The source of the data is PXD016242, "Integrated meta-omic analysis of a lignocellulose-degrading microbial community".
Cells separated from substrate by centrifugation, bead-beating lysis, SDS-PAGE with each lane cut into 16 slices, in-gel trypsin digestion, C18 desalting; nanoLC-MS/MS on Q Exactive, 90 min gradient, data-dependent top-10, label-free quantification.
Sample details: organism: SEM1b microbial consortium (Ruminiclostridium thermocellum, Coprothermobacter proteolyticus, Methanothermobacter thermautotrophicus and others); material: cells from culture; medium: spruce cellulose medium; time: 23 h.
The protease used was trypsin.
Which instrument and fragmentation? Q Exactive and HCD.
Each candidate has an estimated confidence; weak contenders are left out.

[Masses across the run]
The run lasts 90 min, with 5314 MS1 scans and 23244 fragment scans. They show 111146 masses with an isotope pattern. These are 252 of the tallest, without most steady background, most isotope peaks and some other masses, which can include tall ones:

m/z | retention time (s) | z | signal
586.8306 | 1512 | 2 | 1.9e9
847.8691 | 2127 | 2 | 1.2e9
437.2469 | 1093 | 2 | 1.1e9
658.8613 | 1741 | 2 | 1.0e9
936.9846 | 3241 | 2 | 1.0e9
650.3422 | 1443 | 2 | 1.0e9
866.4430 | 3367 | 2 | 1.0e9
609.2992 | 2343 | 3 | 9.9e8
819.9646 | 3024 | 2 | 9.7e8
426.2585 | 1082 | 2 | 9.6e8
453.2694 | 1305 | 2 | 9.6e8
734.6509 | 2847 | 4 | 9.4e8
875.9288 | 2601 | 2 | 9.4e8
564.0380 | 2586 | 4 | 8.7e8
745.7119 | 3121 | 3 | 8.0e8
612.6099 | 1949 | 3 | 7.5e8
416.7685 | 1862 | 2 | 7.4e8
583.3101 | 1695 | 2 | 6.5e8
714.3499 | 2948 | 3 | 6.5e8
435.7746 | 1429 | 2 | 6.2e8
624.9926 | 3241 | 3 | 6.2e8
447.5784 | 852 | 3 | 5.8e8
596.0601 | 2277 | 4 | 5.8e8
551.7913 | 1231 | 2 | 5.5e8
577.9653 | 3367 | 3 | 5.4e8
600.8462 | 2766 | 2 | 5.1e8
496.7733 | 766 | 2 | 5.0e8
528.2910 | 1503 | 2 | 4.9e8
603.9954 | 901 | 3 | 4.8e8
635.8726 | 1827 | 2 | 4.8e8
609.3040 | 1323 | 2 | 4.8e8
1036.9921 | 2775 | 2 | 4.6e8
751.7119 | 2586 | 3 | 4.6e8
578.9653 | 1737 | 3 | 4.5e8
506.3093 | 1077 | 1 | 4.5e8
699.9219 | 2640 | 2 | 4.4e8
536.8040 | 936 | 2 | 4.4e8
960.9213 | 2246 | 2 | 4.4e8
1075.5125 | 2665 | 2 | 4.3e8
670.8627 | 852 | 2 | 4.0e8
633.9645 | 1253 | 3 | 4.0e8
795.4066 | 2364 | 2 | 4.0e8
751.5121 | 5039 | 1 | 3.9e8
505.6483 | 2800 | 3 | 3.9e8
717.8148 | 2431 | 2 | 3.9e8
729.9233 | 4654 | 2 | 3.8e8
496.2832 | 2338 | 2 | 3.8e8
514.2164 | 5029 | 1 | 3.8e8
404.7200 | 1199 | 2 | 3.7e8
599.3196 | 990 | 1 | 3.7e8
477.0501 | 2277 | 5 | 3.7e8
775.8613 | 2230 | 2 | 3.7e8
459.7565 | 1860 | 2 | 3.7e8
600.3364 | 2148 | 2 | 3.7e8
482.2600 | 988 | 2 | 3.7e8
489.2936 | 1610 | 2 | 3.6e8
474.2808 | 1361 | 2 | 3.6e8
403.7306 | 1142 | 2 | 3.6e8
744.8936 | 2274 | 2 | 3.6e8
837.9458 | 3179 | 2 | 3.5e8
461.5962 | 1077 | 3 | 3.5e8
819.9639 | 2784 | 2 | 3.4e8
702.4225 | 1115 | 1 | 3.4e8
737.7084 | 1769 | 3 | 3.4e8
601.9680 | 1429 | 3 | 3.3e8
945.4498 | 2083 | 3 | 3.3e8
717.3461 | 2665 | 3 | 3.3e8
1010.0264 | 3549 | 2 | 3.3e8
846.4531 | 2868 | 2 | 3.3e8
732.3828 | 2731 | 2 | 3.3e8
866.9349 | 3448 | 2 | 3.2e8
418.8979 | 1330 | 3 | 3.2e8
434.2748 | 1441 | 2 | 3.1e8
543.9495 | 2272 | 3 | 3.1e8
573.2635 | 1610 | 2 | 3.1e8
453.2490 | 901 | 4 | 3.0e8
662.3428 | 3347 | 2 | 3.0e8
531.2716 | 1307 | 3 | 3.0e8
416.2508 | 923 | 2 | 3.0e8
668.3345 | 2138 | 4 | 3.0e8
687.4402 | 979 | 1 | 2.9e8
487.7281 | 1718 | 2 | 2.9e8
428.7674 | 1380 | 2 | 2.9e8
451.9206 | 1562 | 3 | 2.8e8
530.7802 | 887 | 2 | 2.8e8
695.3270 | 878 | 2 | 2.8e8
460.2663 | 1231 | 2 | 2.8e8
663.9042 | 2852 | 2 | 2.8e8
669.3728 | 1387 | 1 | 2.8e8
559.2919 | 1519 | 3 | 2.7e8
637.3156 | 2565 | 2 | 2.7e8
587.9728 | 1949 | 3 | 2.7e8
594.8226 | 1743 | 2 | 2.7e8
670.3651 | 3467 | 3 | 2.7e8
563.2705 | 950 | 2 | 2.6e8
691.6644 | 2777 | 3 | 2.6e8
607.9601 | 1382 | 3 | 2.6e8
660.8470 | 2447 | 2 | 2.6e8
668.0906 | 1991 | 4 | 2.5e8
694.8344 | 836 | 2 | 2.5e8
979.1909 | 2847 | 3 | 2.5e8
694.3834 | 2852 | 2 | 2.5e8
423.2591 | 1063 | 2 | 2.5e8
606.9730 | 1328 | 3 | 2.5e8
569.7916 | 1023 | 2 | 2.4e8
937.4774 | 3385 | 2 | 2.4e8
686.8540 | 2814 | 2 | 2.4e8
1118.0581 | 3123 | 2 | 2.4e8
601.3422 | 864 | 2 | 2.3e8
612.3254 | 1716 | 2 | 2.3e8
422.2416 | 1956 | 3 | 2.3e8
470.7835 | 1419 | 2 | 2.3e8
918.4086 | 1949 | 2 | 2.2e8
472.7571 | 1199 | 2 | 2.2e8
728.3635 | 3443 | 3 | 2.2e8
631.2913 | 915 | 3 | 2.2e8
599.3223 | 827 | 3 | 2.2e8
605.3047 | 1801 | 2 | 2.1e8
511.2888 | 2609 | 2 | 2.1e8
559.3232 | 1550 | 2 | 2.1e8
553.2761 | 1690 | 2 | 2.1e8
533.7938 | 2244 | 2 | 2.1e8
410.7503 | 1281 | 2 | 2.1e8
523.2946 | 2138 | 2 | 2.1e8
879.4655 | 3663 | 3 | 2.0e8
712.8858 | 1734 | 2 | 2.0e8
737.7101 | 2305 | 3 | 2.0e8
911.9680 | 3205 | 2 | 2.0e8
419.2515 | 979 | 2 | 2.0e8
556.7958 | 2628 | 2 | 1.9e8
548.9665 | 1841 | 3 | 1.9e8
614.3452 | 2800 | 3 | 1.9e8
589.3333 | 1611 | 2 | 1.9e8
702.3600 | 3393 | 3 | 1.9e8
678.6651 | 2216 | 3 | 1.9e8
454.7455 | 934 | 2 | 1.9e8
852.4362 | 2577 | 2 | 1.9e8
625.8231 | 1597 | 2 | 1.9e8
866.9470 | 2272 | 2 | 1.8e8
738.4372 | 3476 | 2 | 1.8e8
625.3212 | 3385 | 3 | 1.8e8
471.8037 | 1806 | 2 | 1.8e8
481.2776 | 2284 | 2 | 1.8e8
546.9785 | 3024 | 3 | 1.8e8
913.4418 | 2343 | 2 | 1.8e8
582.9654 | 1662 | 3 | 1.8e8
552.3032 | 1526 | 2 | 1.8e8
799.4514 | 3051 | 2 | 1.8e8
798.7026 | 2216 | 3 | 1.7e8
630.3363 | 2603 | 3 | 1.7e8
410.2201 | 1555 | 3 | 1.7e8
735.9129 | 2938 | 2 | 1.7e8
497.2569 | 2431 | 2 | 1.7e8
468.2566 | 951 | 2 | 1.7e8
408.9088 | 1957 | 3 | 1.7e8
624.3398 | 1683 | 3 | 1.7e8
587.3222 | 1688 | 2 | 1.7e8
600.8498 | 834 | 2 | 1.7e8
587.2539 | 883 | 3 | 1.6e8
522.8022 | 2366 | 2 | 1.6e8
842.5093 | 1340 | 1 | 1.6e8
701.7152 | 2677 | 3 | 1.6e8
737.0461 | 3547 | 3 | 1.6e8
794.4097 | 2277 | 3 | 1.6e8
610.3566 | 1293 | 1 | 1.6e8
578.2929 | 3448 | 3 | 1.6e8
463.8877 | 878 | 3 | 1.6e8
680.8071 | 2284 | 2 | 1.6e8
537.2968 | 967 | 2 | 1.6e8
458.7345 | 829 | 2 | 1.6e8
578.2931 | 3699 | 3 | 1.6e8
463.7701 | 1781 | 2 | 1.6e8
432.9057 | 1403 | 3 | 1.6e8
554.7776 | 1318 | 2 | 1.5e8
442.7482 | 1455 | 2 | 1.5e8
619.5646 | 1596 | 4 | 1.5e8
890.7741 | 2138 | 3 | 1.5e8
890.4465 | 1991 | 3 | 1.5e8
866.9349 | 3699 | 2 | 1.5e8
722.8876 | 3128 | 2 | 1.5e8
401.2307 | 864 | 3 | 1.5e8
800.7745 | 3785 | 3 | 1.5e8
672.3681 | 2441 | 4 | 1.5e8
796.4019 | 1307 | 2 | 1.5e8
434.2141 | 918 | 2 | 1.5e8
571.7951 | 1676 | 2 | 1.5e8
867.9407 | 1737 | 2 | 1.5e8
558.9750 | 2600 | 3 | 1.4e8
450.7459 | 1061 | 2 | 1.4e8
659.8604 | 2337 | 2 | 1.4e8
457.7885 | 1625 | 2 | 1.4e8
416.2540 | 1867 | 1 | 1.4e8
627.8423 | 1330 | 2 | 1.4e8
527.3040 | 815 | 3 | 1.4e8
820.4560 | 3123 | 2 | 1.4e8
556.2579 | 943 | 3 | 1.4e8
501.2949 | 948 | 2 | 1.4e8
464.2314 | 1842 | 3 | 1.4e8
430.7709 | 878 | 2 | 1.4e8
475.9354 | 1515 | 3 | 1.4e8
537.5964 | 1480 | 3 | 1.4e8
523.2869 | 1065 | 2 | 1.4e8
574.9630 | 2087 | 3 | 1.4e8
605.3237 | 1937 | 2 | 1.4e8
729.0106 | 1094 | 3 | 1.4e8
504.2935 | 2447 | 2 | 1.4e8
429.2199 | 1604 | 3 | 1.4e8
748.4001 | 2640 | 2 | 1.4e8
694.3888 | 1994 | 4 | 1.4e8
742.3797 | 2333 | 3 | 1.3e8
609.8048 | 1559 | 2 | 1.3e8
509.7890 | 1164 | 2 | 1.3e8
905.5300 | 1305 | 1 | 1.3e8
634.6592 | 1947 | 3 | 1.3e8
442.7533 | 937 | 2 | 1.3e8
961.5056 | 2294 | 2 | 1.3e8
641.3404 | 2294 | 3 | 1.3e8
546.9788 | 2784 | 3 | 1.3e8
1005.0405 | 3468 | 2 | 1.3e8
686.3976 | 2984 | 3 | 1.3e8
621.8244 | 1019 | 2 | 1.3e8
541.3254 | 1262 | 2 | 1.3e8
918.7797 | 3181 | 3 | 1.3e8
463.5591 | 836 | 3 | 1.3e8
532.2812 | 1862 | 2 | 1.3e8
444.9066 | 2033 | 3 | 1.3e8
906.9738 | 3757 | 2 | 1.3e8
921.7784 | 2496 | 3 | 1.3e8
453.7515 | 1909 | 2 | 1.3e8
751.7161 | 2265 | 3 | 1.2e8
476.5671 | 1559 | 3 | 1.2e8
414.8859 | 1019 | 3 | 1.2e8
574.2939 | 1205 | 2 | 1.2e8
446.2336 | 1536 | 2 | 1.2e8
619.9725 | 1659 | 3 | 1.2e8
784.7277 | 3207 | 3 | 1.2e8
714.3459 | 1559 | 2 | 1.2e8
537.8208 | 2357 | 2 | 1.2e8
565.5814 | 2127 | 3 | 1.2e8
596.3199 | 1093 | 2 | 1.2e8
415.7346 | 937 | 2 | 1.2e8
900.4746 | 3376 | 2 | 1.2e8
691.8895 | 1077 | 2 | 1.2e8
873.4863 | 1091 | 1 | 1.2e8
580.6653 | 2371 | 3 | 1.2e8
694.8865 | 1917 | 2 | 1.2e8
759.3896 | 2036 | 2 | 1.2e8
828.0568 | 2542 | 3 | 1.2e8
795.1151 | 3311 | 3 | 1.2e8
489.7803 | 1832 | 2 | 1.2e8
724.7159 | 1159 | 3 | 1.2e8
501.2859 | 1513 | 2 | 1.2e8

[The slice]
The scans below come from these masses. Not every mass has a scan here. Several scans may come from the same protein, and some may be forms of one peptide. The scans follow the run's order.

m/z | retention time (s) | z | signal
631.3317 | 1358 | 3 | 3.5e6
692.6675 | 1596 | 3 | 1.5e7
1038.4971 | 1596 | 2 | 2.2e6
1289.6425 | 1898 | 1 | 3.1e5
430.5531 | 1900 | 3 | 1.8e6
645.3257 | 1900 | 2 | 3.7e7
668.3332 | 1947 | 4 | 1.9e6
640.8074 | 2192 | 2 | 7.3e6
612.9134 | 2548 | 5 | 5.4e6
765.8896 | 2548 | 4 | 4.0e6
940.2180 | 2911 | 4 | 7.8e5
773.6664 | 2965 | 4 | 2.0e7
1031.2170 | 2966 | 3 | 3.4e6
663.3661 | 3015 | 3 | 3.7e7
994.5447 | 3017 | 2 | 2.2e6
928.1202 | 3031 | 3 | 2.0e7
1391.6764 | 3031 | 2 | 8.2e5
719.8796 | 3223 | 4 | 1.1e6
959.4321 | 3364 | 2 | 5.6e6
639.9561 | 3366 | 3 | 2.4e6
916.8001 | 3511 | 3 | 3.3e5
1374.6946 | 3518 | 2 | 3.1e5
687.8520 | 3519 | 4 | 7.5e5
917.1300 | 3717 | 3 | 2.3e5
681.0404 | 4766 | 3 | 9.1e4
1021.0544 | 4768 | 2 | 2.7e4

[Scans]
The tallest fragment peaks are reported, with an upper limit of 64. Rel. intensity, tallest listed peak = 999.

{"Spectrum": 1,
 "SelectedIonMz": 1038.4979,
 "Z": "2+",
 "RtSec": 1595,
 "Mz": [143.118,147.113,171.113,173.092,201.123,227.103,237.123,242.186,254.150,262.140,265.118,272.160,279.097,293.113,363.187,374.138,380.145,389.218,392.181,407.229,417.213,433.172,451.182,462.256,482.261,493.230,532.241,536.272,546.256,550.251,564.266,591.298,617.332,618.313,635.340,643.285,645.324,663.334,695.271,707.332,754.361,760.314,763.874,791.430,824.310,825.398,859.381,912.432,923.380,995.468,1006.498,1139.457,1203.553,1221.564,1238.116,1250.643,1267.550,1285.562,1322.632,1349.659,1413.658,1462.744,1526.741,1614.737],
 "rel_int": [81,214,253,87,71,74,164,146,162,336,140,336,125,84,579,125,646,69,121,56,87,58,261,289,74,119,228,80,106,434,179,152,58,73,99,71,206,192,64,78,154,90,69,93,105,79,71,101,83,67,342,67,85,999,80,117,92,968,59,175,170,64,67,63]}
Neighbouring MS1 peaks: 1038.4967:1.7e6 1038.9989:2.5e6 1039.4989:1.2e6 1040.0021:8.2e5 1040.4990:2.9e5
Peak assignments:
ion	m/z
y1	147.113
y2	262.140
y3	363.187
y4	462.256
y5	591.298
y6	754.361
y7	825.398
y8	912.432
y11	1285.562
y11++	643.285
y12	1413.658
y12++	707.332
y13	1526.741
y13++	763.874
b2	171.113
b3	272.160
b5	550.251
b6	663.334
b7	791.430
b12	1322.632
b14	1614.737
y9-CH4SO	995.468
y11-CH4SO	1221.564
y11-H2O	1267.550
y12-CH4SO	1349.659
y13-CH4SO	1462.744
b3-H2O	254.150
b4-H2O	417.213
b5-H2O	532.241
b6-H2O	645.324
a2	143.118
a6	635.340
parent-CH4SO++	1006.498
AT internal	173.092
VT internal	201.123
PE internal	227.103
TY-CO internal	237.123
LK internal	242.186
TY internal	265.118
YD internal	279.097
YE internal	293.113
PEM[Oxidation] internal	374.138
TYD internal	380.145
YDL internal	392.181
ATYD internal	451.182
TYDL internal	493.230
PEM[Oxidation]SAY internal	695.271
Possible sequences: {"VATYDLKPEM[Oxidation]SAYEVTDK": 0.99}
Protein: 2,3-bisphosphoglycerate-independent phosphoglycerate mutase (gpmI, A3DBQ2, Acetivibrio thermocellus)

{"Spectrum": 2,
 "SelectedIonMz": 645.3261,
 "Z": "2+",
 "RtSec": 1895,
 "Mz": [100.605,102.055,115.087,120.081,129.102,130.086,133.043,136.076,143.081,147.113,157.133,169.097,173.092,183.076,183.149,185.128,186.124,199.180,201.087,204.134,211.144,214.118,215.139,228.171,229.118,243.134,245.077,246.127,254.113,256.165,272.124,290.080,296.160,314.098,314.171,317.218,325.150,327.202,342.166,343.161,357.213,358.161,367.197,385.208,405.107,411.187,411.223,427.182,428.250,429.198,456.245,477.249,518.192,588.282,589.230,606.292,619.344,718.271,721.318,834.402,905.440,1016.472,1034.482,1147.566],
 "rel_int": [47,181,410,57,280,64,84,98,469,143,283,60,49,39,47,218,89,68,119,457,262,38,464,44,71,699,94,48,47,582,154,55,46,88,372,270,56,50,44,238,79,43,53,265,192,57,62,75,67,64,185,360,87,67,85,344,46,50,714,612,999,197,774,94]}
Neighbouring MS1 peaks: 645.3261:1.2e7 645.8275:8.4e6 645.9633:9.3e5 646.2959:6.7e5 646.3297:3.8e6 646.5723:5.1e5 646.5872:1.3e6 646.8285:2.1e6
Peak assignments:
ion	m/z
y1	147.113
y2	204.134
y3	317.218
y4	477.249
y5	606.292
y6	721.318
y7	834.402
y8	905.440
y9	1034.482
y10	1147.566
b2	143.081
b3	256.165
b4	385.208
b5	456.245
y1-H2O	129.102
y1-NH3	130.086
y2-H2O	186.124
y5-H2O	588.282
y9-H2O	1016.472
b4-H2O	367.197
a2	115.087
a3	228.171
a4	357.213
a5	428.250
AI-CO internal	157.133
EA-CO internal	173.092
EA-H2O internal	183.076
AI internal	185.128
EA internal	201.087
IE-CO internal	215.139
ID internal	229.118
IE internal	243.134
DE internal	245.077
EC[Carbamidomethyl] internal	290.080
AIE-H2O internal	296.160
AIE internal	314.171
IDE internal	358.161
DEC[Carbamidomethyl] internal	405.107
EAID internal	429.198
IDEC[Carbamidomethyl] internal	518.192
imm. E	102.055
imm. C(cam)	133.043
Possible sequences: {"AAIEAIDEC[Carbamidomethyl]LGK": 0.99}
Protein: 2,3-bisphosphoglycerate-independent phosphoglycerate mutase (gpmI, A3DBQ2, Acetivibrio thermocellus)

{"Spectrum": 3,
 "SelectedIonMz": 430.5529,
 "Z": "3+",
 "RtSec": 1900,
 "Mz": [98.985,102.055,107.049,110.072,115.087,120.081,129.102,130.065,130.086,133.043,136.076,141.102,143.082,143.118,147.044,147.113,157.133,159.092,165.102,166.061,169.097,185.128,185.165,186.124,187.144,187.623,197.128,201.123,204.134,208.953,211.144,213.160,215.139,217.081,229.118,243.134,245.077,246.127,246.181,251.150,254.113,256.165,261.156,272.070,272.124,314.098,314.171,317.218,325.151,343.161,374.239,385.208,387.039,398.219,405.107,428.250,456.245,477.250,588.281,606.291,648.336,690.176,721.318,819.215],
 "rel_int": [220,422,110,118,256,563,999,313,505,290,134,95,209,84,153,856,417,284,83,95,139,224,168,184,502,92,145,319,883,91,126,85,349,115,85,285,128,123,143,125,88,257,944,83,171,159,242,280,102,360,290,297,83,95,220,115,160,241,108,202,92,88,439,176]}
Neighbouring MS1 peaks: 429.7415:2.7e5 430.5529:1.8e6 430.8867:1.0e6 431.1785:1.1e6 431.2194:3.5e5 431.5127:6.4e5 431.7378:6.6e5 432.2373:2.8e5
Same neutral mass as scan 2, at another charge and at about the same time. Recurring here: scan 2's b4, b5, y1, y2, y3, y4, y5 and y6.
Peak assignments:
ion	m/z
y1	147.113
y2	204.134
y3	317.218
y4	477.250
y5	606.291
y6	721.318
b2	143.082
b3	256.165
b4	385.208
b5	456.245
y1-H2O	129.102
y1-NH3	130.086
y2-H2O	186.124
y5-H2O	588.281
a2	115.087
a5	428.250
AIE internal	314.171
DEC[Carbamidomethyl] internal	405.107
imm. E	102.055
imm. C(cam)	133.043
Possible sequences: {"AAIEAIDEC[Carbamidomethyl]LGK": 0.99}
Protein: 2,3-bisphosphoglycerate-independent phosphoglycerate mutase (gpmI, A3DBQ2, Acetivibrio thermocellus)

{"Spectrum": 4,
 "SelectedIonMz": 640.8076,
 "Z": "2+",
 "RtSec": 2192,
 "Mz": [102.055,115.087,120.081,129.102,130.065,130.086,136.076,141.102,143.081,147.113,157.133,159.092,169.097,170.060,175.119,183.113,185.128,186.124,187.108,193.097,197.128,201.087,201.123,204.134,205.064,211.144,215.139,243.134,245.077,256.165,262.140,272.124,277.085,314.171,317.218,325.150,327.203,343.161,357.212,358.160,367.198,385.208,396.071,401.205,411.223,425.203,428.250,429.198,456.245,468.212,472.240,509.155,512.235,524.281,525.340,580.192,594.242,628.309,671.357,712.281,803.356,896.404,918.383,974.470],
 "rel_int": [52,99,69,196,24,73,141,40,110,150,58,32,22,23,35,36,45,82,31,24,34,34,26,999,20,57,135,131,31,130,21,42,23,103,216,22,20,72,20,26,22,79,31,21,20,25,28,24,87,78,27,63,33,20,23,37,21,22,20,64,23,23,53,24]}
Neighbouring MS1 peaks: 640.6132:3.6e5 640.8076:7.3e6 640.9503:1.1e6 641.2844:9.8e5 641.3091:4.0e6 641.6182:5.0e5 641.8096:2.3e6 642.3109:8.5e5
Compared with scan 3, this peptide measures about 9.04 Da lighter. Recurring here: scan 3's b2, b3, b4, b5, y1, y2 and y3. Moved by the same mass: that scan's y4 to 468.212, y6 to 712.281.
Peak assignments:
ion	m/z
y1	147.113
y2	204.134
y3	317.218
y4	468.212
y6	712.281
y8	896.404
b2	143.081
b3	256.165
b4	385.208
b5	456.245
y1-H2O	129.102
y1-NH3	130.086
y2-H2O	186.124
y2-NH3	187.108
b4-H2O	367.198
a2	115.087
a4	357.212
a5	428.250
AI-CO internal	157.133
AI internal	185.128
EA internal	201.087
IE-CO internal	215.139
IE internal	243.134
DE internal	245.077
AIE internal	314.171
IDE internal	358.160
DEC[Trioxidation] internal	396.071
EAID internal	429.198
IDEC[Trioxidation] internal	509.155
imm. E	102.055
Possible sequences: {"AAIEAIDEC[Trioxidation]LGK": 0.90}
Protein: 2,3-bisphosphoglycerate-independent phosphoglycerate mutase (gpmI, A3DBQ2, Acetivibrio thermocellus)

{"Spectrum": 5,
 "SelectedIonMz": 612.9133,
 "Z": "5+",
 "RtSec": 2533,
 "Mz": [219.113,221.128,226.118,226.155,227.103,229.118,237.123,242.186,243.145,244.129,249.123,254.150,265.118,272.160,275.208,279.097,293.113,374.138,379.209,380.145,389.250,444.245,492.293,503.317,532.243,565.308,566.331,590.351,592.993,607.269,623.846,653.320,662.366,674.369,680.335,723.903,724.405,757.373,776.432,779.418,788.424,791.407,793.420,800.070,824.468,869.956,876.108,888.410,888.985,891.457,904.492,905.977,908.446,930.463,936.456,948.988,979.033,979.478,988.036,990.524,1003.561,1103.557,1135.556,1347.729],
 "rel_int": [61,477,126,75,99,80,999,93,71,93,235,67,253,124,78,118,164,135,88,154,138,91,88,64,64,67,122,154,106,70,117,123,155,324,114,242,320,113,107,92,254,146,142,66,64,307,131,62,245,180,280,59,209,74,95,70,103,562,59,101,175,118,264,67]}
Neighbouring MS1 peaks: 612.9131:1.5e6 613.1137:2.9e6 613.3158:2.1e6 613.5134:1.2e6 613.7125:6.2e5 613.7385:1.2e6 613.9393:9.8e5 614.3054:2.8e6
Peak assignments:
ion	m/z
y2	275.208
y3	389.250
y5	662.366
y6	791.407
y7	904.492
y8	1003.561
y9++	566.331
y10++	623.846
y11	1347.729
y11++	674.369
y12++	723.903
y13++	788.424
y14++	869.956
y16++	948.988
y20+++	800.070
y22+++	876.108
y23+++	930.463
b3	272.160
b20+++	757.373
y13-H2O++	779.418
b3-H2O	254.150
b5-H2O	532.243
PEM[Oxidation] internal	374.138
TYD internal	380.145
VTDK internal	444.245
y12++ isotope	724.405
Possible sequences: {"VATYDLKPEM[Oxidation]SAYEVTDKVLEC[Carbamidomethyl]INKK": 0.99}
Protein: 2,3-bisphosphoglycerate-independent phosphoglycerate mutase (gpmI, A3DBQ2, Acetivibrio thermocellus)

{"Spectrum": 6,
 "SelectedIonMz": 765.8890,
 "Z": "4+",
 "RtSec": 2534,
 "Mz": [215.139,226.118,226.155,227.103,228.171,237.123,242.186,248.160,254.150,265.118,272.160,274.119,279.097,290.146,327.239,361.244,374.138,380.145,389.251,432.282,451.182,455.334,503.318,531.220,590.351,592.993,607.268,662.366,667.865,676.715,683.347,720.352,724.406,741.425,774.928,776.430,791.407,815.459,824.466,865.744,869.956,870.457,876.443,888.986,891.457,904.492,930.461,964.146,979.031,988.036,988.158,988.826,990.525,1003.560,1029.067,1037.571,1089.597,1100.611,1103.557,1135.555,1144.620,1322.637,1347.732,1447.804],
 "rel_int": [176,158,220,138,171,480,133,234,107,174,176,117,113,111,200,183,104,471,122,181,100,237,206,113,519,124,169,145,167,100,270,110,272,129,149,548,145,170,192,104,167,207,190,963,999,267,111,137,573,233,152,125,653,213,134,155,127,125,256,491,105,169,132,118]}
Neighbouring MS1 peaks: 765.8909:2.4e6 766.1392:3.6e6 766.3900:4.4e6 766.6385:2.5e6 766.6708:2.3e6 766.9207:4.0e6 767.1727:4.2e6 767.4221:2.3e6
Same neutral mass as scan 5, at another charge and at about the same time. Shared peaks include scan 5's y3, y5, y6, y7, y8, y11, y14++ and y23+++.
Peak assignments:
ion	m/z
y3	389.251
y5	662.366
y6	791.407
y7	904.492
y8	1003.560
y11	1347.732
y14++	869.956
y23+++	930.461
y24+++	964.146
b3	272.160
b12	1322.637
b3-H2O	254.150
y14++ isotope	870.457
Possible sequences: {"VATYDLKPEM[Oxidation]SAYEVTDKVLEC[Carbamidomethyl]INKK": 0.90}
Protein: 2,3-bisphosphoglycerate-independent phosphoglycerate mutase (gpmI, A3DBQ2, Acetivibrio thermocellus)

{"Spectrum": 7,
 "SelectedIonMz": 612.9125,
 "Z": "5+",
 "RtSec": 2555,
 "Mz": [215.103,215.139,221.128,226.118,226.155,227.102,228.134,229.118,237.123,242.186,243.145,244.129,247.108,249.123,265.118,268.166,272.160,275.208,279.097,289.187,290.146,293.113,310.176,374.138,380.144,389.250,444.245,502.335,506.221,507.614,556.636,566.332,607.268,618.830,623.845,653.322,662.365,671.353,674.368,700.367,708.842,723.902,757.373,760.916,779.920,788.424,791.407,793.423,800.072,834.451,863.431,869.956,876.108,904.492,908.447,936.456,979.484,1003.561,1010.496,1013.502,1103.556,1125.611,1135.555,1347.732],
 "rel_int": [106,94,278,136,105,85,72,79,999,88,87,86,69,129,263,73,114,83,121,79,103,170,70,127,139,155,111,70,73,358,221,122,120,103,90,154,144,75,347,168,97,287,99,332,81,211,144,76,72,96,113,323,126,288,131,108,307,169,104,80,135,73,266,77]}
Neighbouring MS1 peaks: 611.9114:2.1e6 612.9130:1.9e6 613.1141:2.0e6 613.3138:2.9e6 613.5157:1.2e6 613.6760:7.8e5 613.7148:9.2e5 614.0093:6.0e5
The same neutral mass as scan 6, in a different charge state and at about the same time. Shared peaks include scan 6's b3, y3, y5, y6, y7, y8, y11 and y14++.
Peak assignments:
ion	m/z
y2	275.208
y3	389.250
y4	502.335
y5	662.365
y6	791.407
y7	904.492
y8	1003.561
y9++	566.332
y10++	623.845
y11	1347.732
y11++	674.368
y12++	723.902
y13++	788.424
y14++	869.956
y20+++	800.072
y22+++	876.108
b3	272.160
b20+++	757.373
y17-H2O++	1013.502
PEM[Oxidation] internal	374.138
TYD internal	380.144
VTDK internal	444.245
Possible sequences: {"VATYDLKPEM[Oxidation]SAYEVTDKVLEC[Carbamidomethyl]INKK": 0.99}
Protein: 2,3-bisphosphoglycerate-independent phosphoglycerate mutase (gpmI, A3DBQ2, Acetivibrio thermocellus)

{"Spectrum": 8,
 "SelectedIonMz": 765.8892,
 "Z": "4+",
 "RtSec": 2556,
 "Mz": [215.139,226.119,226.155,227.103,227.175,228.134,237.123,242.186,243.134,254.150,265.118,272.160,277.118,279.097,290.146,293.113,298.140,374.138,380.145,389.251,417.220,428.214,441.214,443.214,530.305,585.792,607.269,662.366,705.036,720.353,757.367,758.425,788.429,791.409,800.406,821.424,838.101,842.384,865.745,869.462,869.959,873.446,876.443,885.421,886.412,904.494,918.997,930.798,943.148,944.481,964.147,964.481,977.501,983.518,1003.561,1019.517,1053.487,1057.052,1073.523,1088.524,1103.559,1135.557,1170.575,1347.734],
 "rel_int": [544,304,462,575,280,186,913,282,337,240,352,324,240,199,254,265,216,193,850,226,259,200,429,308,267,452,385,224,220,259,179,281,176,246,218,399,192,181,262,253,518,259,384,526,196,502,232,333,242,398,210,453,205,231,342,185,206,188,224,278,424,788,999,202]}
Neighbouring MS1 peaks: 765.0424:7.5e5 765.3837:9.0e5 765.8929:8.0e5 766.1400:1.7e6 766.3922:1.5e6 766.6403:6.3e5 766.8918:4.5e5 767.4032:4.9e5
Same precursor as scan 6 and at about the same time. Recurring here: that scan's y3, y5, y6, y7, y8, y11, y14++ and y24+++.
Peak assignments:
ion	m/z
y3	389.251
y5	662.366
y6	791.409
y7	904.494
y8	1003.561
y11	1347.734
y13++	788.429
y14++	869.959
y24+++	964.147
b3	272.160
b20++	1135.557
b3-H2O	254.150
PEM[Oxidation] internal	374.138
TYD internal	380.145
y24+++ isotope	964.481
Possible sequences: {"VATYDLKPEM[Oxidation]SAYEVTDKVLEC[Carbamidomethyl]INKK": 0.90}
Protein: 2,3-bisphosphoglycerate-independent phosphoglycerate mutase (gpmI, A3DBQ2, Acetivibrio thermocellus)

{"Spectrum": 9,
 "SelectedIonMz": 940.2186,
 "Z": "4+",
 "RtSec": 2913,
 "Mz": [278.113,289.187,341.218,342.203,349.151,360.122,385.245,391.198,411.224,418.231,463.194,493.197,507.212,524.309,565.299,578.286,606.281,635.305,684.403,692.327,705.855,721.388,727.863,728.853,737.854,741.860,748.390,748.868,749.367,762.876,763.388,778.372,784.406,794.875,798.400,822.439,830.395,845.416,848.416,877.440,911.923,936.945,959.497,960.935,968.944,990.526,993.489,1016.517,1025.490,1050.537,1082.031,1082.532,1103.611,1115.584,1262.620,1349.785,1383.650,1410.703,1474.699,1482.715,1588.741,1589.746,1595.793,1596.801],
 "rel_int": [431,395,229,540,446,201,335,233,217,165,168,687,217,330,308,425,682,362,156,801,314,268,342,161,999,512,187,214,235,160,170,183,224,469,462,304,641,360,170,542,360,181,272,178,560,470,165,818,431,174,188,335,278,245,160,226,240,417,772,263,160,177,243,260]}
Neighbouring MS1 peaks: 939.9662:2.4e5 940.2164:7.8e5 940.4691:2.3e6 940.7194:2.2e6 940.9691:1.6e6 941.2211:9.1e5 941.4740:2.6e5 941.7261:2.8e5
Peak assignments:
ion	m/z
y3	289.187
y4	418.231
y5	565.299
y7	721.388
y8	822.439
y9	959.497
y10	1016.517
y11	1115.584
y12	1262.620
y14	1474.699
y14++	737.854
y15	1588.741
y15++	794.875
y16++	830.395
y17++	911.923
y18++	968.944
y19++	1025.490
y20++	1082.031
b3	342.203
b4	493.197
b5	606.281
b7	848.416
b11	1383.650
b11++	692.327
b12	1482.715
b12++	741.860
b13	1595.793
b13++	798.400
y14-CH4SO	1410.703
y14-CH4SO++	705.855
y14-H2O++	728.853
y15-CH4SO++	762.876
y18-CH4SO++	936.945
y19-CH4SO++	993.489
a5	578.286
NY internal	278.113
ILN internal	341.218
NYA internal	349.151
PDM[Oxidation] internal	360.122
LNY internal	391.198
NYAN internal	463.194
LEC[Trioxidation]I internal	507.212
y20++ isotope	1082.532
y15 isotope	1589.746
b13 isotope	1596.801
Possible sequences: {"VLEC[Trioxidation]INKKEYDVIILNYANPDM[Oxidation]VGHTGVFEAAK": 0.90}
Protein: 2,3-bisphosphoglycerate-independent phosphoglycerate mutase (gpmI, A3DBQ2, Acetivibrio thermocellus)

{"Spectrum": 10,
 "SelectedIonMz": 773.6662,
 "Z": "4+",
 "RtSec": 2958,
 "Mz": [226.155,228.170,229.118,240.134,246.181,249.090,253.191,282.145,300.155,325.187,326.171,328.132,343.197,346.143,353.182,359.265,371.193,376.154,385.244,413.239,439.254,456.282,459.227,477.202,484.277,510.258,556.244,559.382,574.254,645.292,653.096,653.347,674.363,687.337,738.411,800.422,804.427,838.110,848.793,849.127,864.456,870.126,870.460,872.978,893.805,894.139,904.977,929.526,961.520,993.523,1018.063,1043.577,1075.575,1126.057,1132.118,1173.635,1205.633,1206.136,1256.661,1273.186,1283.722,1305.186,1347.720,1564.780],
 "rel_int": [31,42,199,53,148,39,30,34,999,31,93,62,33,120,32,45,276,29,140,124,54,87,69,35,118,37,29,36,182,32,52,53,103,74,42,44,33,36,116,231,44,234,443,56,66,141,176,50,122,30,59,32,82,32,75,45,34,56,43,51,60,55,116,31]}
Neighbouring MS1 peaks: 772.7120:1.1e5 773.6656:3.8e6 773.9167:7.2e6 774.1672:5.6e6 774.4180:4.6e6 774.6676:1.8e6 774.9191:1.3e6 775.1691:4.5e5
Peak assignments:
ion	m/z
y2	246.181
y3	359.265
y5	559.382
y9	993.523
y12	1347.720
y12++	674.363
y13++	738.411
y16++	904.977
y17++	961.520
y18++	1018.063
y19++	1075.575
y20++	1132.118
y21++	1205.633
y23+++	870.126
y24+++	893.805
b3	300.155
b4	413.239
b5	484.277
y2-H2O	228.170
y9-CH4SO	929.526
y12-CH4SO	1283.722
y16-CH4SO++	872.978
y19-CH4SO++	1043.577
y21-CH4SO++	1173.635
b3-H2O	282.145
b16-NH3++	864.456
a4	385.244
a5	456.282
KP internal	226.155
DL internal	229.118
TM[Oxidation] internal	249.090
PTM[Oxidation]-H2O internal	328.132
PTM[Oxidation] internal	346.143
ADLA internal	371.193
M[Oxidation]LD internal	376.154
PTM[Oxidation]L internal	459.227
TM[Oxidation]LD internal	477.202
PTM[Oxidation]LD internal	574.254
PTM[Oxidation]LDI internal	687.337
y23+++ isotope	870.460
y24+++ isotope	894.139
y21++ isotope	1206.136
Possible sequences: {"LADLAPTM[Oxidation]LDILGFEKPKEM[Oxidation]TGESLIVK": 0.98}
Protein: 2,3-bisphosphoglycerate-independent phosphoglycerate mutase (gpmI, A3DBQ2, Acetivibrio thermocellus)

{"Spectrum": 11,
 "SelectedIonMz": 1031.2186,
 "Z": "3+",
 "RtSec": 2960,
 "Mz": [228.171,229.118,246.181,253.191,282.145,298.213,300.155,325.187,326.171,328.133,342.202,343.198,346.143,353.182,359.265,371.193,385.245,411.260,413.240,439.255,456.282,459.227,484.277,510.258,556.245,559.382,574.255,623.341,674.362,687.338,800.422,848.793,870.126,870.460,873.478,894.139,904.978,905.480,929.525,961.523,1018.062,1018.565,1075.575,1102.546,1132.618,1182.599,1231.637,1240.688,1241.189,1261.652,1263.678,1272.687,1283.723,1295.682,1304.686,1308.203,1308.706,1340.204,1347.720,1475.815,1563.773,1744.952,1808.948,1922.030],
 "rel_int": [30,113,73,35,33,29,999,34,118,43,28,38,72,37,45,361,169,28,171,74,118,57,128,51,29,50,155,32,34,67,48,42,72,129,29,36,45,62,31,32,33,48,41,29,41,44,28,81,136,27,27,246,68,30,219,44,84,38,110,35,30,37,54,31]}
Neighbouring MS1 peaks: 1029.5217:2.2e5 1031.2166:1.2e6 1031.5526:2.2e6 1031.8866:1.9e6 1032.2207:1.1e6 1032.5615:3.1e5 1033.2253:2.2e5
The same neutral mass as scan 10, at another charge and at about the same time. Shared peaks include scan 10's y3, y5, y12, y12++, y16++, y17++, y18++ and y19++.
Peak assignments:
ion	m/z
y2	246.181
y3	359.265
y5	559.382
y12	1347.720
y12++	674.362
y13	1475.815
y16	1808.948
y16++	904.978
y17	1922.030
y17++	961.523
y18++	1018.062
y19++	1075.575
y23++	1304.686
y24++	1340.204
b3	300.155
b4	413.240
b5	484.277
y2-H2O	228.171
y9-CH4SO	929.525
y12-CH4SO	1283.723
y16-CH4SO	1744.952
y23-CH4SO++	1272.687
y23-H2O++	1295.682
y24-CH4SO++	1308.203
b3-H2O	282.145
a4	385.245
a5	456.282
DL internal	229.118
PTM[Oxidation]-H2O internal	328.133
LDI internal	342.202
PTM[Oxidation] internal	346.143
ADLA internal	371.193
PTM[Oxidation]L internal	459.227
PTM[Oxidation]LD internal	574.255
PTM[Oxidation]LDI internal	687.338
y16++ isotope	905.480
y18++ isotope	1018.565
y24-CH4SO++ isotope	1308.706
Possible sequences: {"LADLAPTM[Oxidation]LDILGFEKPKEM[Oxidation]TGESLIVK": 0.90}
Protein: 2,3-bisphosphoglycerate-independent phosphoglycerate mutase (gpmI, A3DBQ2, Acetivibrio thermocellus)

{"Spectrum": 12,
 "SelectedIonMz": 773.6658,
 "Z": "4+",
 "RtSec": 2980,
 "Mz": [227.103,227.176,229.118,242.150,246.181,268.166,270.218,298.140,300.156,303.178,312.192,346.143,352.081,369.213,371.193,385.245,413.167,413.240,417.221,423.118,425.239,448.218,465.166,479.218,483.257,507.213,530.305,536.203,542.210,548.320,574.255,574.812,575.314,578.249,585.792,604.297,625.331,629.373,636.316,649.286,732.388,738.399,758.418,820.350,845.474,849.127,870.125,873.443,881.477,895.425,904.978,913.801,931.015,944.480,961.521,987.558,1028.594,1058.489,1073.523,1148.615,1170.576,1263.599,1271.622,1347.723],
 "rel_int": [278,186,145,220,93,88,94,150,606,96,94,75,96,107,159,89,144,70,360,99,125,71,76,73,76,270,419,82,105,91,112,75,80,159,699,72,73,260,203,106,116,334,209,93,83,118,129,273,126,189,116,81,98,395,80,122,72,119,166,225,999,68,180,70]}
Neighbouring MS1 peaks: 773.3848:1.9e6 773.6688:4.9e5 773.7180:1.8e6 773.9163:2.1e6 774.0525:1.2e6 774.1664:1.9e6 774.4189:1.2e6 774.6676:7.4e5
The same neutral mass as scan 11, at another charge and at about the same time. Shared peaks include that scan's b3, b4, y2, y12, y16++ and y17++.
Peak assignments:
ion	m/z
y2	246.181
y12	1347.723
y16++	904.978
y17++	961.521
y23+++	870.125
b3	300.156
b4	413.240
a4	385.245
Possible sequences: {"LADLAPTM[Oxidation]LDILGFEKPKEM[Oxidation]TGESLIVK": 0.90}
Protein: 2,3-bisphosphoglycerate-independent phosphoglycerate mutase (gpmI, A3DBQ2, Acetivibrio thermocellus)

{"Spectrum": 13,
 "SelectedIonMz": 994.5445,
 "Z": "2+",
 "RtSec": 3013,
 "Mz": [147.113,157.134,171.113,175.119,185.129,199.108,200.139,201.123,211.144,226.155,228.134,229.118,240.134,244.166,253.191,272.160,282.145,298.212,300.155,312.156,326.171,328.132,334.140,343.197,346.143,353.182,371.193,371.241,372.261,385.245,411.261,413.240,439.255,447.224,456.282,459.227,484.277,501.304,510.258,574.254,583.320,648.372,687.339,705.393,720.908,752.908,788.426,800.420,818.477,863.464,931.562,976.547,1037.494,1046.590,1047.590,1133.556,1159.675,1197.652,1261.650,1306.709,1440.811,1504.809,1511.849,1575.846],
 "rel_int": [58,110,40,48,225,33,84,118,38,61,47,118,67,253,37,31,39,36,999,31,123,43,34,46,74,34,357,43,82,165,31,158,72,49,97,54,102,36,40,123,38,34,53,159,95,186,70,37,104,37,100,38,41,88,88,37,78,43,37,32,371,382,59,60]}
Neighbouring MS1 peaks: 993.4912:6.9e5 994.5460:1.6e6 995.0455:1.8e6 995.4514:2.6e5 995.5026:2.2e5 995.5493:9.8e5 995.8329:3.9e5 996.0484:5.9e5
Against scan 11, this peptide measures about 1103.56 Da lighter. Recurring here: scan 11's b3, b4 and b5. Moved by the same mass, divided by the ion's charge: scan 11's y12 to 244.166 (y2 here), y13 to 372.261 (y3 here), y16 to 705.393 (y6 here), y17 to 818.477 (y7 here), y23++ to 752.908 (y13++ here).
Peak assignments:
ion	m/z
y1	147.113
y2	244.166
y3	372.261
y4	501.304
y5	648.372
y6	705.393
y7	818.477
y8	931.562
y9	1046.590
y10	1159.675
y11	1306.709
y13	1504.809
y13++	752.908
y14	1575.846
y14++	788.426
b2	185.129
b3	300.155
b4	413.240
b5	484.277
y2-H2O	226.155
y13-CH4SO	1440.811
y13-CH4SO++	720.908
y14-CH4SO	1511.849
b3-H2O	282.145
a2	157.134
a3	272.160
a4	385.245
a5	456.282
LG internal	171.113
PT internal	199.108
DL-CO internal	201.123
DL internal	229.118
PTM[Oxidation]-H2O internal	328.132
GFE internal	334.140
PTM[Oxidation] internal	346.143
ADLA internal	371.193
LGFE internal	447.224
PTM[Oxidation]L internal	459.227
PTM[Oxidation]LD internal	574.254
PTM[Oxidation]LDI internal	687.339
y9 isotope	1047.590
Possible sequences: {"LADLAPTM[Oxidation]LDILGFEKPK": 0.99}
Protein: 2,3-bisphosphoglycerate-independent phosphoglycerate mutase (gpmI, A3DBQ2, Acetivibrio thermocellus)

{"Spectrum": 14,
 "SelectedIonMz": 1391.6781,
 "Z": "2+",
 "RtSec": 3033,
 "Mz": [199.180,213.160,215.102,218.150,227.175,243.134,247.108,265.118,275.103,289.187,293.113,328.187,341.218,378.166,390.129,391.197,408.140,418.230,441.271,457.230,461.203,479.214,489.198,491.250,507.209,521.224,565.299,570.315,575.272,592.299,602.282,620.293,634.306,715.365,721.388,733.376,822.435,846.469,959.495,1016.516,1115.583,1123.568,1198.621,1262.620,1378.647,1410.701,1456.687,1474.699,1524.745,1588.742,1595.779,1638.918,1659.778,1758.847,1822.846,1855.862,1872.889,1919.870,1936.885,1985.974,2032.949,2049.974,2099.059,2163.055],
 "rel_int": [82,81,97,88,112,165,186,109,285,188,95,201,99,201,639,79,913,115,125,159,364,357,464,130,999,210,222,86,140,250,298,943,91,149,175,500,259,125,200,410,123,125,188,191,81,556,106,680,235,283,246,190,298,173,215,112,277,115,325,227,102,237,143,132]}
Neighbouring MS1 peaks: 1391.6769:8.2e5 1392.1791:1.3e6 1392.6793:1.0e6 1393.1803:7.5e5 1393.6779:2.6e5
Compared with scan 9, this peptide measures about 975.50 Da lighter. Shared peaks include scan 9's y7, y8, y9, y10, y11, y12, y14 and y15. Moved by the same mass: that scan's b11 to 408.140 (b3 here), b12 to 507.209 (b4 here), b13 to 620.293 (b5 here).
Peak assignments:
ion	m/z
y2	218.150
y3	289.187
y4	418.230
y5	565.299
y7	721.388
y8	822.435
y9	959.495
y10	1016.516
y11	1115.583
y12	1262.620
y14	1474.699
y15	1588.742
y16	1659.778
y17	1822.846
y18	1936.885
y19	2049.974
y20	2163.055
b2	293.113
b3	408.140
b4	507.209
b5	620.293
b6	733.376
b7	846.469
b9	1123.568
y12-CH4SO	1198.621
y14-CH4SO	1410.701
y14-H2O	1456.687
y15-CH4SO	1524.745
y16-CH4SO	1595.779
y17-CH4SO	1758.847
y18-CH4SO	1872.889
y18-NH3	1919.870
y19-CH4SO	1985.974
y19-NH3	2032.949
y20-CH4SO	2099.059
b2-H2O	275.103
b3-H2O	390.129
b4-H2O	489.198
b5-H2O	602.282
b6-H2O	715.365
a2	265.118
a4	479.214
a5	592.299
II-CO internal	199.180
VI internal	213.160
DV internal	215.102
II internal	227.175
DVI internal	328.187
ILN internal	341.218
YDV internal	378.166
LNY internal	391.197
DVII internal	441.271
YDVI internal	491.250
Possible sequences: {"EYDVIILNYANPDM[Oxidation]VGHTGVFEAAK": 0.99}
Protein: 2,3-bisphosphoglycerate-independent phosphoglycerate mutase (gpmI, A3DBQ2, Acetivibrio thermocellus)

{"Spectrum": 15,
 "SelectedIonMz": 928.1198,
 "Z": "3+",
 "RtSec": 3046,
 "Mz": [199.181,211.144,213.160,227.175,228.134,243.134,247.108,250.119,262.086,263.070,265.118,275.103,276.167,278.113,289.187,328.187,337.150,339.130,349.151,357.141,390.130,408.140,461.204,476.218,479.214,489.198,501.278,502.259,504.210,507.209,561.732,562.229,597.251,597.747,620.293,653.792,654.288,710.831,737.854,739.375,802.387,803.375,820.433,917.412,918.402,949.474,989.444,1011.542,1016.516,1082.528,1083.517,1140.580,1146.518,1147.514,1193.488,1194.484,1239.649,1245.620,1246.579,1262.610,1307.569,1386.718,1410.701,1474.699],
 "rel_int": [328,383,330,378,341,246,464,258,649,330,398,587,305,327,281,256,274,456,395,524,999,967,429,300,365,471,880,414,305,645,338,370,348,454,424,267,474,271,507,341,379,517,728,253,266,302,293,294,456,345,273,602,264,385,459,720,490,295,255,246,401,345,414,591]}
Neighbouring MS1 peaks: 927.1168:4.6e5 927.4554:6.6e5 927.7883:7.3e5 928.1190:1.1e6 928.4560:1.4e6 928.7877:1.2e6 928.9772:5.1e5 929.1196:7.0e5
Same neutral mass as scan 14, in a different charge state and at about the same time. The peaks in common include scan 14's b3, b4, b5, y3, y10, y12 and y14.
Peak assignments:
ion	m/z
y3	289.187
y10	1016.516
y12	1262.610
y14	1474.699
y14++	737.854
y23++	1245.620
b3	408.140
b4	507.209
b5	620.293
y14-CH4SO	1410.701
b2-H2O	275.103
b3-H2O	390.130
b4-H2O	489.198
a2	265.118
a4	479.214
DVI internal	328.187
NYA internal	349.151
Possible sequences: {"EYDVIILNYANPDM[Oxidation]VGHTGVFEAAK": 0.90}
Protein: 2,3-bisphosphoglycerate-independent phosphoglycerate mutase (gpmI, A3DBQ2, Acetivibrio thermocellus)

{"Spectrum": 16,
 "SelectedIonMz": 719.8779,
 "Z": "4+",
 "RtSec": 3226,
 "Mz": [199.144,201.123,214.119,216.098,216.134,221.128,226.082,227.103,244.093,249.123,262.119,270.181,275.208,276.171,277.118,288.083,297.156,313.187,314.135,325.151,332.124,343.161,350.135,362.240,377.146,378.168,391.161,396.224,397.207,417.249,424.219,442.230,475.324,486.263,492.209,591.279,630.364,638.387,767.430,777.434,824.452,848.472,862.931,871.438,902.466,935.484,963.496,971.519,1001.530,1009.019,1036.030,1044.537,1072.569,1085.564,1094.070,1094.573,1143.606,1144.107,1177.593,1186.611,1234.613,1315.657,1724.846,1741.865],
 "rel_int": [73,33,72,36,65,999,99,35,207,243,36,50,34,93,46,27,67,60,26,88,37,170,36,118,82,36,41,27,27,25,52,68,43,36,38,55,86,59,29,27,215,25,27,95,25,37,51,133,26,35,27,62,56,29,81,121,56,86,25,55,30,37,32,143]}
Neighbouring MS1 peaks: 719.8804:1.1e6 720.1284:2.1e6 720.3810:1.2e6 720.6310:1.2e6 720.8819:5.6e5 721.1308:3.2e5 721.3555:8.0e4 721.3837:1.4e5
Peak assignments:
ion	m/z
y2	275.208
y3	362.240
y4	475.324
y5	638.387
y6	767.430
y7	824.452
y8	971.519
y8++	486.263
y9	1072.569
y10	1186.611
y11	1315.657
y15	1741.865
y15++	871.438
y16++	935.484
y17++	1009.019
y18++	1044.537
y19++	1094.070
y20++	1143.606
b2	249.123
b3	378.168
b4	492.209
b5	591.279
y15-NH3	1724.846
y15-NH3++	862.931
y18-NH3++	1036.030
y19-NH3++	1085.564
a2	221.128
VV internal	199.144
SL internal	201.123
NV internal	214.119
NT internal	216.098
SK internal	216.134
EN-H2O internal	226.082
PE internal	227.103
EN internal	244.093
VVA internal	270.181
FK internal	276.171
FE internal	277.118
NVV internal	313.187
PES internal	314.135
ENV-H2O internal	325.151
GEY-H2O internal	332.124
ENV internal	343.161
GEY internal	350.135
FEN internal	391.161
VVAF internal	417.249
ENVV internal	442.230
y19++ isotope	1094.573
y20++ isotope	1144.107
Possible sequences: {"TFENVVVAFKPESLENTFGEYISKK": 0.99}
Protein: 2,3-bisphosphoglycerate-independent phosphoglycerate mutase (gpmI, A3DBQ2, Acetivibrio thermocellus)

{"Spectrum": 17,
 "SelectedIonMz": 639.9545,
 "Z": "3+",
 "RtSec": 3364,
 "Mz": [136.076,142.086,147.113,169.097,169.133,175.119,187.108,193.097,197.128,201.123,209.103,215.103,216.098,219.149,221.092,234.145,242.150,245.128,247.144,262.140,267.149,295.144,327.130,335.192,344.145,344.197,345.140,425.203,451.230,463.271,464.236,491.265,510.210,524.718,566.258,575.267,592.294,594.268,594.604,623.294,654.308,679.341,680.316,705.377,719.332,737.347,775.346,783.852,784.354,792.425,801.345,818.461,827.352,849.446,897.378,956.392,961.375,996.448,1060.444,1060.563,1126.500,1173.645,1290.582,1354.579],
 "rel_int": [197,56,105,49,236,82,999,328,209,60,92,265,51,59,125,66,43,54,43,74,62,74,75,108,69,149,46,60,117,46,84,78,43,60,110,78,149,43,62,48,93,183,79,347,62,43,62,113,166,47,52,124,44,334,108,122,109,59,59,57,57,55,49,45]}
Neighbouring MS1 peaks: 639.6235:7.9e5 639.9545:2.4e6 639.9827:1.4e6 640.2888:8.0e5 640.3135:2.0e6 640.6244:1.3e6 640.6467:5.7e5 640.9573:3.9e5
Peak assignments:
ion	m/z
y1	147.113
y2	262.140
y3	425.203
y5	654.308
y6	801.345
y7	961.375
y8	1060.444
y10	1354.579
b2	221.092
y6-CH4SO	737.347
y7-CH4SO	897.378
y8-CH4SO	996.448
y10-CH4SO	1290.582
a2	193.097
imm. Y	136.076
Possible sequences: {"GYFPVFFVC[Carbamidomethyl]M[Oxidation]TQYDK": 0.90}
Protein: 2,3-bisphosphoglycerate-independent phosphoglycerate mutase (gpmI, A3DBQ2, Acetivibrio thermocellus)

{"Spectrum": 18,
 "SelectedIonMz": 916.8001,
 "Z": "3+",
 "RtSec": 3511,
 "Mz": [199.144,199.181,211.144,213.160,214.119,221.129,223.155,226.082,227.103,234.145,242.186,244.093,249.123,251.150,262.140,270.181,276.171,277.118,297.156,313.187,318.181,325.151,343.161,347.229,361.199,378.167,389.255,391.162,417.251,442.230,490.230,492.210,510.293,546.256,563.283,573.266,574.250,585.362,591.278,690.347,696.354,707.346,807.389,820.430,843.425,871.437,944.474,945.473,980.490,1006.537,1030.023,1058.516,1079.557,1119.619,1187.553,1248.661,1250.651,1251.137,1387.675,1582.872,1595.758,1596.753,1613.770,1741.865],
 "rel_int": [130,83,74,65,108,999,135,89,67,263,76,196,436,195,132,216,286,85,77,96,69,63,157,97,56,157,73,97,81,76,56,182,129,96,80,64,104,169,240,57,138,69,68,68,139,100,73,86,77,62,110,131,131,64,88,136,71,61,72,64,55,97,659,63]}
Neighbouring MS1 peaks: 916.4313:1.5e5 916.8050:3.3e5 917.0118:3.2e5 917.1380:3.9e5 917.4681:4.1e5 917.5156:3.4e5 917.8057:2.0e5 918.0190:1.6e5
Against scan 16, this peptide measures about 128.10 Da lighter. Shared peaks include that scan's b2, b3, b4 and b5. Moved by the same mass: that scan's y4 to 347.229 (y3 here), y5 to 510.293 (y4 here), y7 to 696.354 (y6 here), y8 to 843.425 (y7 here), y9 to 944.474 (y8 here).
Peak assignments:
ion	m/z
y2	234.145
y3	347.229
y4	510.293
y6	696.354
y7	843.425
y8	944.474
y9	1058.516
y10	1187.553
y12	1387.675
y14	1613.770
y14++	807.389
y15	1741.865
y15++	871.437
y17++	980.490
y18++	1030.023
y19++	1079.557
b2	249.123
b3	378.167
b4	492.210
b5	591.278
b6	690.347
y14-H2O	1595.758
y14-NH3	1596.753
b5-H2O	573.266
b5-NH3	574.250
a2	221.129
a5	563.283
VV internal	199.144
NV internal	214.119
EN-H2O internal	226.082
PE internal	227.103
EN internal	244.093
VVA internal	270.181
FK internal	276.171
FE internal	277.118
NVV internal	313.187
VAF internal	318.181
ENV-H2O internal	325.151
ENV internal	343.161
FEN internal	391.162
VVAF internal	417.251
ENVV internal	442.230
FENV internal	490.230
y8 isotope	945.473
Possible sequences: {"TFENVVVAFKPESLENTFGEYISK": 0.99}
Protein: 2,3-bisphosphoglycerate-independent phosphoglycerate mutase (gpmI, A3DBQ2, Acetivibrio thermocellus)

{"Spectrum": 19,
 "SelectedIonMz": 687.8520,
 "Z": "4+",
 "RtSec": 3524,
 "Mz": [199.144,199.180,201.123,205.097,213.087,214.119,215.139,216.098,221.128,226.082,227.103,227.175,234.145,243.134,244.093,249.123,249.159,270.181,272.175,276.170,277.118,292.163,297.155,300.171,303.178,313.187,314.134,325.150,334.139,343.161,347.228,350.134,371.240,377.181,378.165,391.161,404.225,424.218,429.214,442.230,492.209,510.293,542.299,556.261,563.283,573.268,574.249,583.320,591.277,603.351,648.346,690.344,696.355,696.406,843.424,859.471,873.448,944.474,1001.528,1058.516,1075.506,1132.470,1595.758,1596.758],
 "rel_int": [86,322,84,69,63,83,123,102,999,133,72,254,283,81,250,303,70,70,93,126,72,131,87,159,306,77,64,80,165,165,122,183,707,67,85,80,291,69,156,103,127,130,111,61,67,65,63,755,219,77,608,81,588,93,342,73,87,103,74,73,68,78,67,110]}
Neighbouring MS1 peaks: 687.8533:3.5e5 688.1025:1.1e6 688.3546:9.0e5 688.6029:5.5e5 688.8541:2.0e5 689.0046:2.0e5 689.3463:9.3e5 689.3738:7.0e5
The same neutral mass as scan 18, at another charge and at about the same time. Recurring here: scan 18's b6, y2, y3, y4, y6, y7, y8 and y9.
Peak assignments:
ion	m/z
y2	234.145
y3	347.228
y4	510.293
y6	696.355
y7	843.424
y8	944.474
y9	1058.516
b2	249.123
b3	378.165
b4	492.209
b5	591.277
b6	690.344
y14-H2O	1595.758
b5-H2O	573.268
b5-NH3	574.249
a2	221.128
a5	563.283
VVA internal	270.181
NVV internal	313.187
PES internal	314.134
ENV-H2O internal	325.150
FGE internal	334.139
ENV internal	343.161
GEY internal	350.134
FEN internal	391.161
ENVV internal	442.230
PESLE internal	556.261
y14-H2O isotope	1596.758
Possible sequences: {"TFENVVVAFKPESLENTFGEYISK": 0.99}
Protein: 2,3-bisphosphoglycerate-independent phosphoglycerate mutase (gpmI, A3DBQ2, Acetivibrio thermocellus)

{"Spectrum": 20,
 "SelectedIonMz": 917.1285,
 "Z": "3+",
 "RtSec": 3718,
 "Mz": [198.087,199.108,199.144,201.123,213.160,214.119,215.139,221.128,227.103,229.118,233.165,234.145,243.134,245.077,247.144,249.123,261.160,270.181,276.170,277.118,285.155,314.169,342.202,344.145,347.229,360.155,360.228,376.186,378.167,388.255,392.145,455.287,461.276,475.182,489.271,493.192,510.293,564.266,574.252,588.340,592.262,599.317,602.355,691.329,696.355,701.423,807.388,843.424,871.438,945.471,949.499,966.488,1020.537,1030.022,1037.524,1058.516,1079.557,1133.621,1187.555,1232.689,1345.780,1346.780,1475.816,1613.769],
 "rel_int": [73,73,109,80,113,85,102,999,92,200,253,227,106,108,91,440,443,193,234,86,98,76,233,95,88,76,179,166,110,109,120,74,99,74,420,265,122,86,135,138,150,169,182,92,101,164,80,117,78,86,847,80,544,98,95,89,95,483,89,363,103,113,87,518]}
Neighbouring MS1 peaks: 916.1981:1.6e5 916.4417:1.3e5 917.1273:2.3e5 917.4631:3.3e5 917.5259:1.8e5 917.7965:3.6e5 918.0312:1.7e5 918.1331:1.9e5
Compared with scan 19, this peptide measures about 0.98 Da heavier. The peaks in common include that scan's b2, b3, y2, y3, y4, y6, y7 and y9. Shifted by that mass: that scan's b4 to 493.192, b5 to 592.262, b6 to 691.329.
Peak assignments:
ion	m/z
y2	234.145
y3	347.229
y4	510.293
y6	696.355
y7	843.424
y9	1058.516
y10	1187.555
y14	1613.769
y14++	807.388
y15++	871.438
y18++	1030.022
y19++	1079.557
b2	249.123
b3	378.167
b4	493.192
b5	592.262
b6	691.329
b3-H2O	360.155
b4-H2O	475.182
b5-H2O	574.252
a2	221.128
a5	564.266
VVA internal	270.181
N[Deamidated]VV internal	314.169
EN[Deamidated]V internal	344.145
FEN[Deamidated] internal	392.145
Possible sequences: {"TFEN[Deamidated]VVVAFKPESLENTFGEYISK": 0.99}
Protein: 2,3-bisphosphoglycerate-independent phosphoglycerate mutase (gpmI, A3DBQ2, Acetivibrio thermocellus)

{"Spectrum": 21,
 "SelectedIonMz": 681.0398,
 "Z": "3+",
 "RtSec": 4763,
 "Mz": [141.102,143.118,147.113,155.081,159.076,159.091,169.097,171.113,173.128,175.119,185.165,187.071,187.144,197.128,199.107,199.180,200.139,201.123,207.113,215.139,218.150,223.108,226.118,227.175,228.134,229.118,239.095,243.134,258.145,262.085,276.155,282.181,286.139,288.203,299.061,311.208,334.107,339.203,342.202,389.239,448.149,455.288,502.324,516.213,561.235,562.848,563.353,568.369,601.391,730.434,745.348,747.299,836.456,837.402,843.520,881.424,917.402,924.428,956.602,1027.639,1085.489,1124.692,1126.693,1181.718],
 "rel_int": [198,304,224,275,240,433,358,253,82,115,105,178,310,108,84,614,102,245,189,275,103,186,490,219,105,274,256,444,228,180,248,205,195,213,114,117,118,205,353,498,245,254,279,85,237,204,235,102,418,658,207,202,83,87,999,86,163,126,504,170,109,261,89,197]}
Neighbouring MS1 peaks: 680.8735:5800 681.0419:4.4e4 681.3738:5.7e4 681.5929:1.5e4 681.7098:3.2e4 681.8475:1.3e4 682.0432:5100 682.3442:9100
Peak assignments:
ion	m/z
y1	147.113
y2	276.155
y3	389.239
y4	502.324
y5	601.391
y6	730.434
y7	843.520
y8	956.602
y9	1027.639
y10	1124.692
y10++	562.848
y11	1181.718
b2	187.071
b3	334.107
b4	448.149
b5	561.235
b7	747.299
b9	917.402
b11	1085.489
y2-H2O	258.145
a2	159.076
PA-CO internal	141.102
GL-CO internal	143.118
GP internal	155.081
PA internal	169.097
GL internal	171.113
II-CO internal	199.180
NI-CO internal	200.139
EV-CO internal	201.123
IE-CO internal	215.139
GPA internal	226.118
II internal	227.175
NI internal	228.134
EV internal	229.118
IE internal	243.134
M[Oxidation]N internal	262.085
PAI internal	282.181
LGPA internal	339.203
IEV internal	342.202
IIEV internal	455.288
y10++ isotope	563.353
Possible sequences: {"DAM[Oxidation]NIEGLGPAIIEVLLEK": 0.99}
Protein: DNA ligase (ligA, A3DE88, Acetivibrio thermocellus)

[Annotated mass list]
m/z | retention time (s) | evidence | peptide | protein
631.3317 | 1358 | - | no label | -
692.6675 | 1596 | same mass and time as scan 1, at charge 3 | VATYDLKPEM[Oxidation]SAYEVTDK | gpmI
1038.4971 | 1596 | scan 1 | VATYDLKPEM[Oxidation]SAYEVTDK | gpmI
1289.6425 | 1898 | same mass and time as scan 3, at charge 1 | AAIEAIDEC[Carbamidomethyl]LGK | gpmI
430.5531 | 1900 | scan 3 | AAIEAIDEC[Carbamidomethyl]LGK | gpmI
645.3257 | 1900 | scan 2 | AAIEAIDEC[Carbamidomethyl]LGK | gpmI
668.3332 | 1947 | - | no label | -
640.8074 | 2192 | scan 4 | AAIEAIDEC[Trioxidation]LGK | gpmI
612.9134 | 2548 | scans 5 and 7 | VATYDLKPEM[Oxidation]SAYEVTDKVLEC[Carbamidomethyl]INKK | gpmI
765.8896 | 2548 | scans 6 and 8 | VATYDLKPEM[Oxidation]SAYEVTDKVLEC[Carbamidomethyl]INKK | gpmI
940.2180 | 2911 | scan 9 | VLEC[Trioxidation]INKKEYDVIILNYANPDM[Oxidation]VGHTGVFEAAK | gpmI
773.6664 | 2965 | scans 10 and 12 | LADLAPTM[Oxidation]LDILGFEKPKEM[Oxidation]TGESLIVK | gpmI
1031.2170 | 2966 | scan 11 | LADLAPTM[Oxidation]LDILGFEKPKEM[Oxidation]TGESLIVK | gpmI
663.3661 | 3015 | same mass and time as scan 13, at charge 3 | LADLAPTM[Oxidation]LDILGFEKPK | gpmI
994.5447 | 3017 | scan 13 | LADLAPTM[Oxidation]LDILGFEKPK | gpmI
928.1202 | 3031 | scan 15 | EYDVIILNYANPDM[Oxidation]VGHTGVFEAAK | gpmI
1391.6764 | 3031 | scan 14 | EYDVIILNYANPDM[Oxidation]VGHTGVFEAAK | gpmI
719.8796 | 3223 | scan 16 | TFENVVVAFKPESLENTFGEYISKK | gpmI
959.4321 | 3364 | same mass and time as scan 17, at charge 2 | GYFPVFFVC[Carbamidomethyl]M[Oxidation]TQYDK | gpmI
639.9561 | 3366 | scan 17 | GYFPVFFVC[Carbamidomethyl]M[Oxidation]TQYDK | gpmI
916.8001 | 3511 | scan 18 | TFENVVVAFKPESLENTFGEYISK | gpmI
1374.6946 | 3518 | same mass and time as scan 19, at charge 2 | TFENVVVAFKPESLENTFGEYISK | gpmI
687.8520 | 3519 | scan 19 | TFENVVVAFKPESLENTFGEYISK | gpmI
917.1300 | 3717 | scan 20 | TFEN[Deamidated]VVVAFKPESLENTFGEYISK | gpmI
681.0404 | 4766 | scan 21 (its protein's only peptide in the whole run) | DAM[Oxidation]NIEGLGPAIIEVLLEK | ligA (rests on one peptide)
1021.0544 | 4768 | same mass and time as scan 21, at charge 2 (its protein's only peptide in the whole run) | DAM[Oxidation]NIEGLGPAIIEVLLEK | ligA (rests on one peptide)

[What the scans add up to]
- Scans 1, 2, 3, 4, 5, 6, 7, 8, 9, 10, 11, 12, 13, 14, 15, 16, 17, 18, 19 and 20: 10 peptides of 2,3-bisphosphoglycerate-independent phosphoglycerate mutase (gpmI, A3DBQ2, Acetivibrio thermocellus). These scans cover residues 284-323, 364-426 and 484-511 of its 511 residues.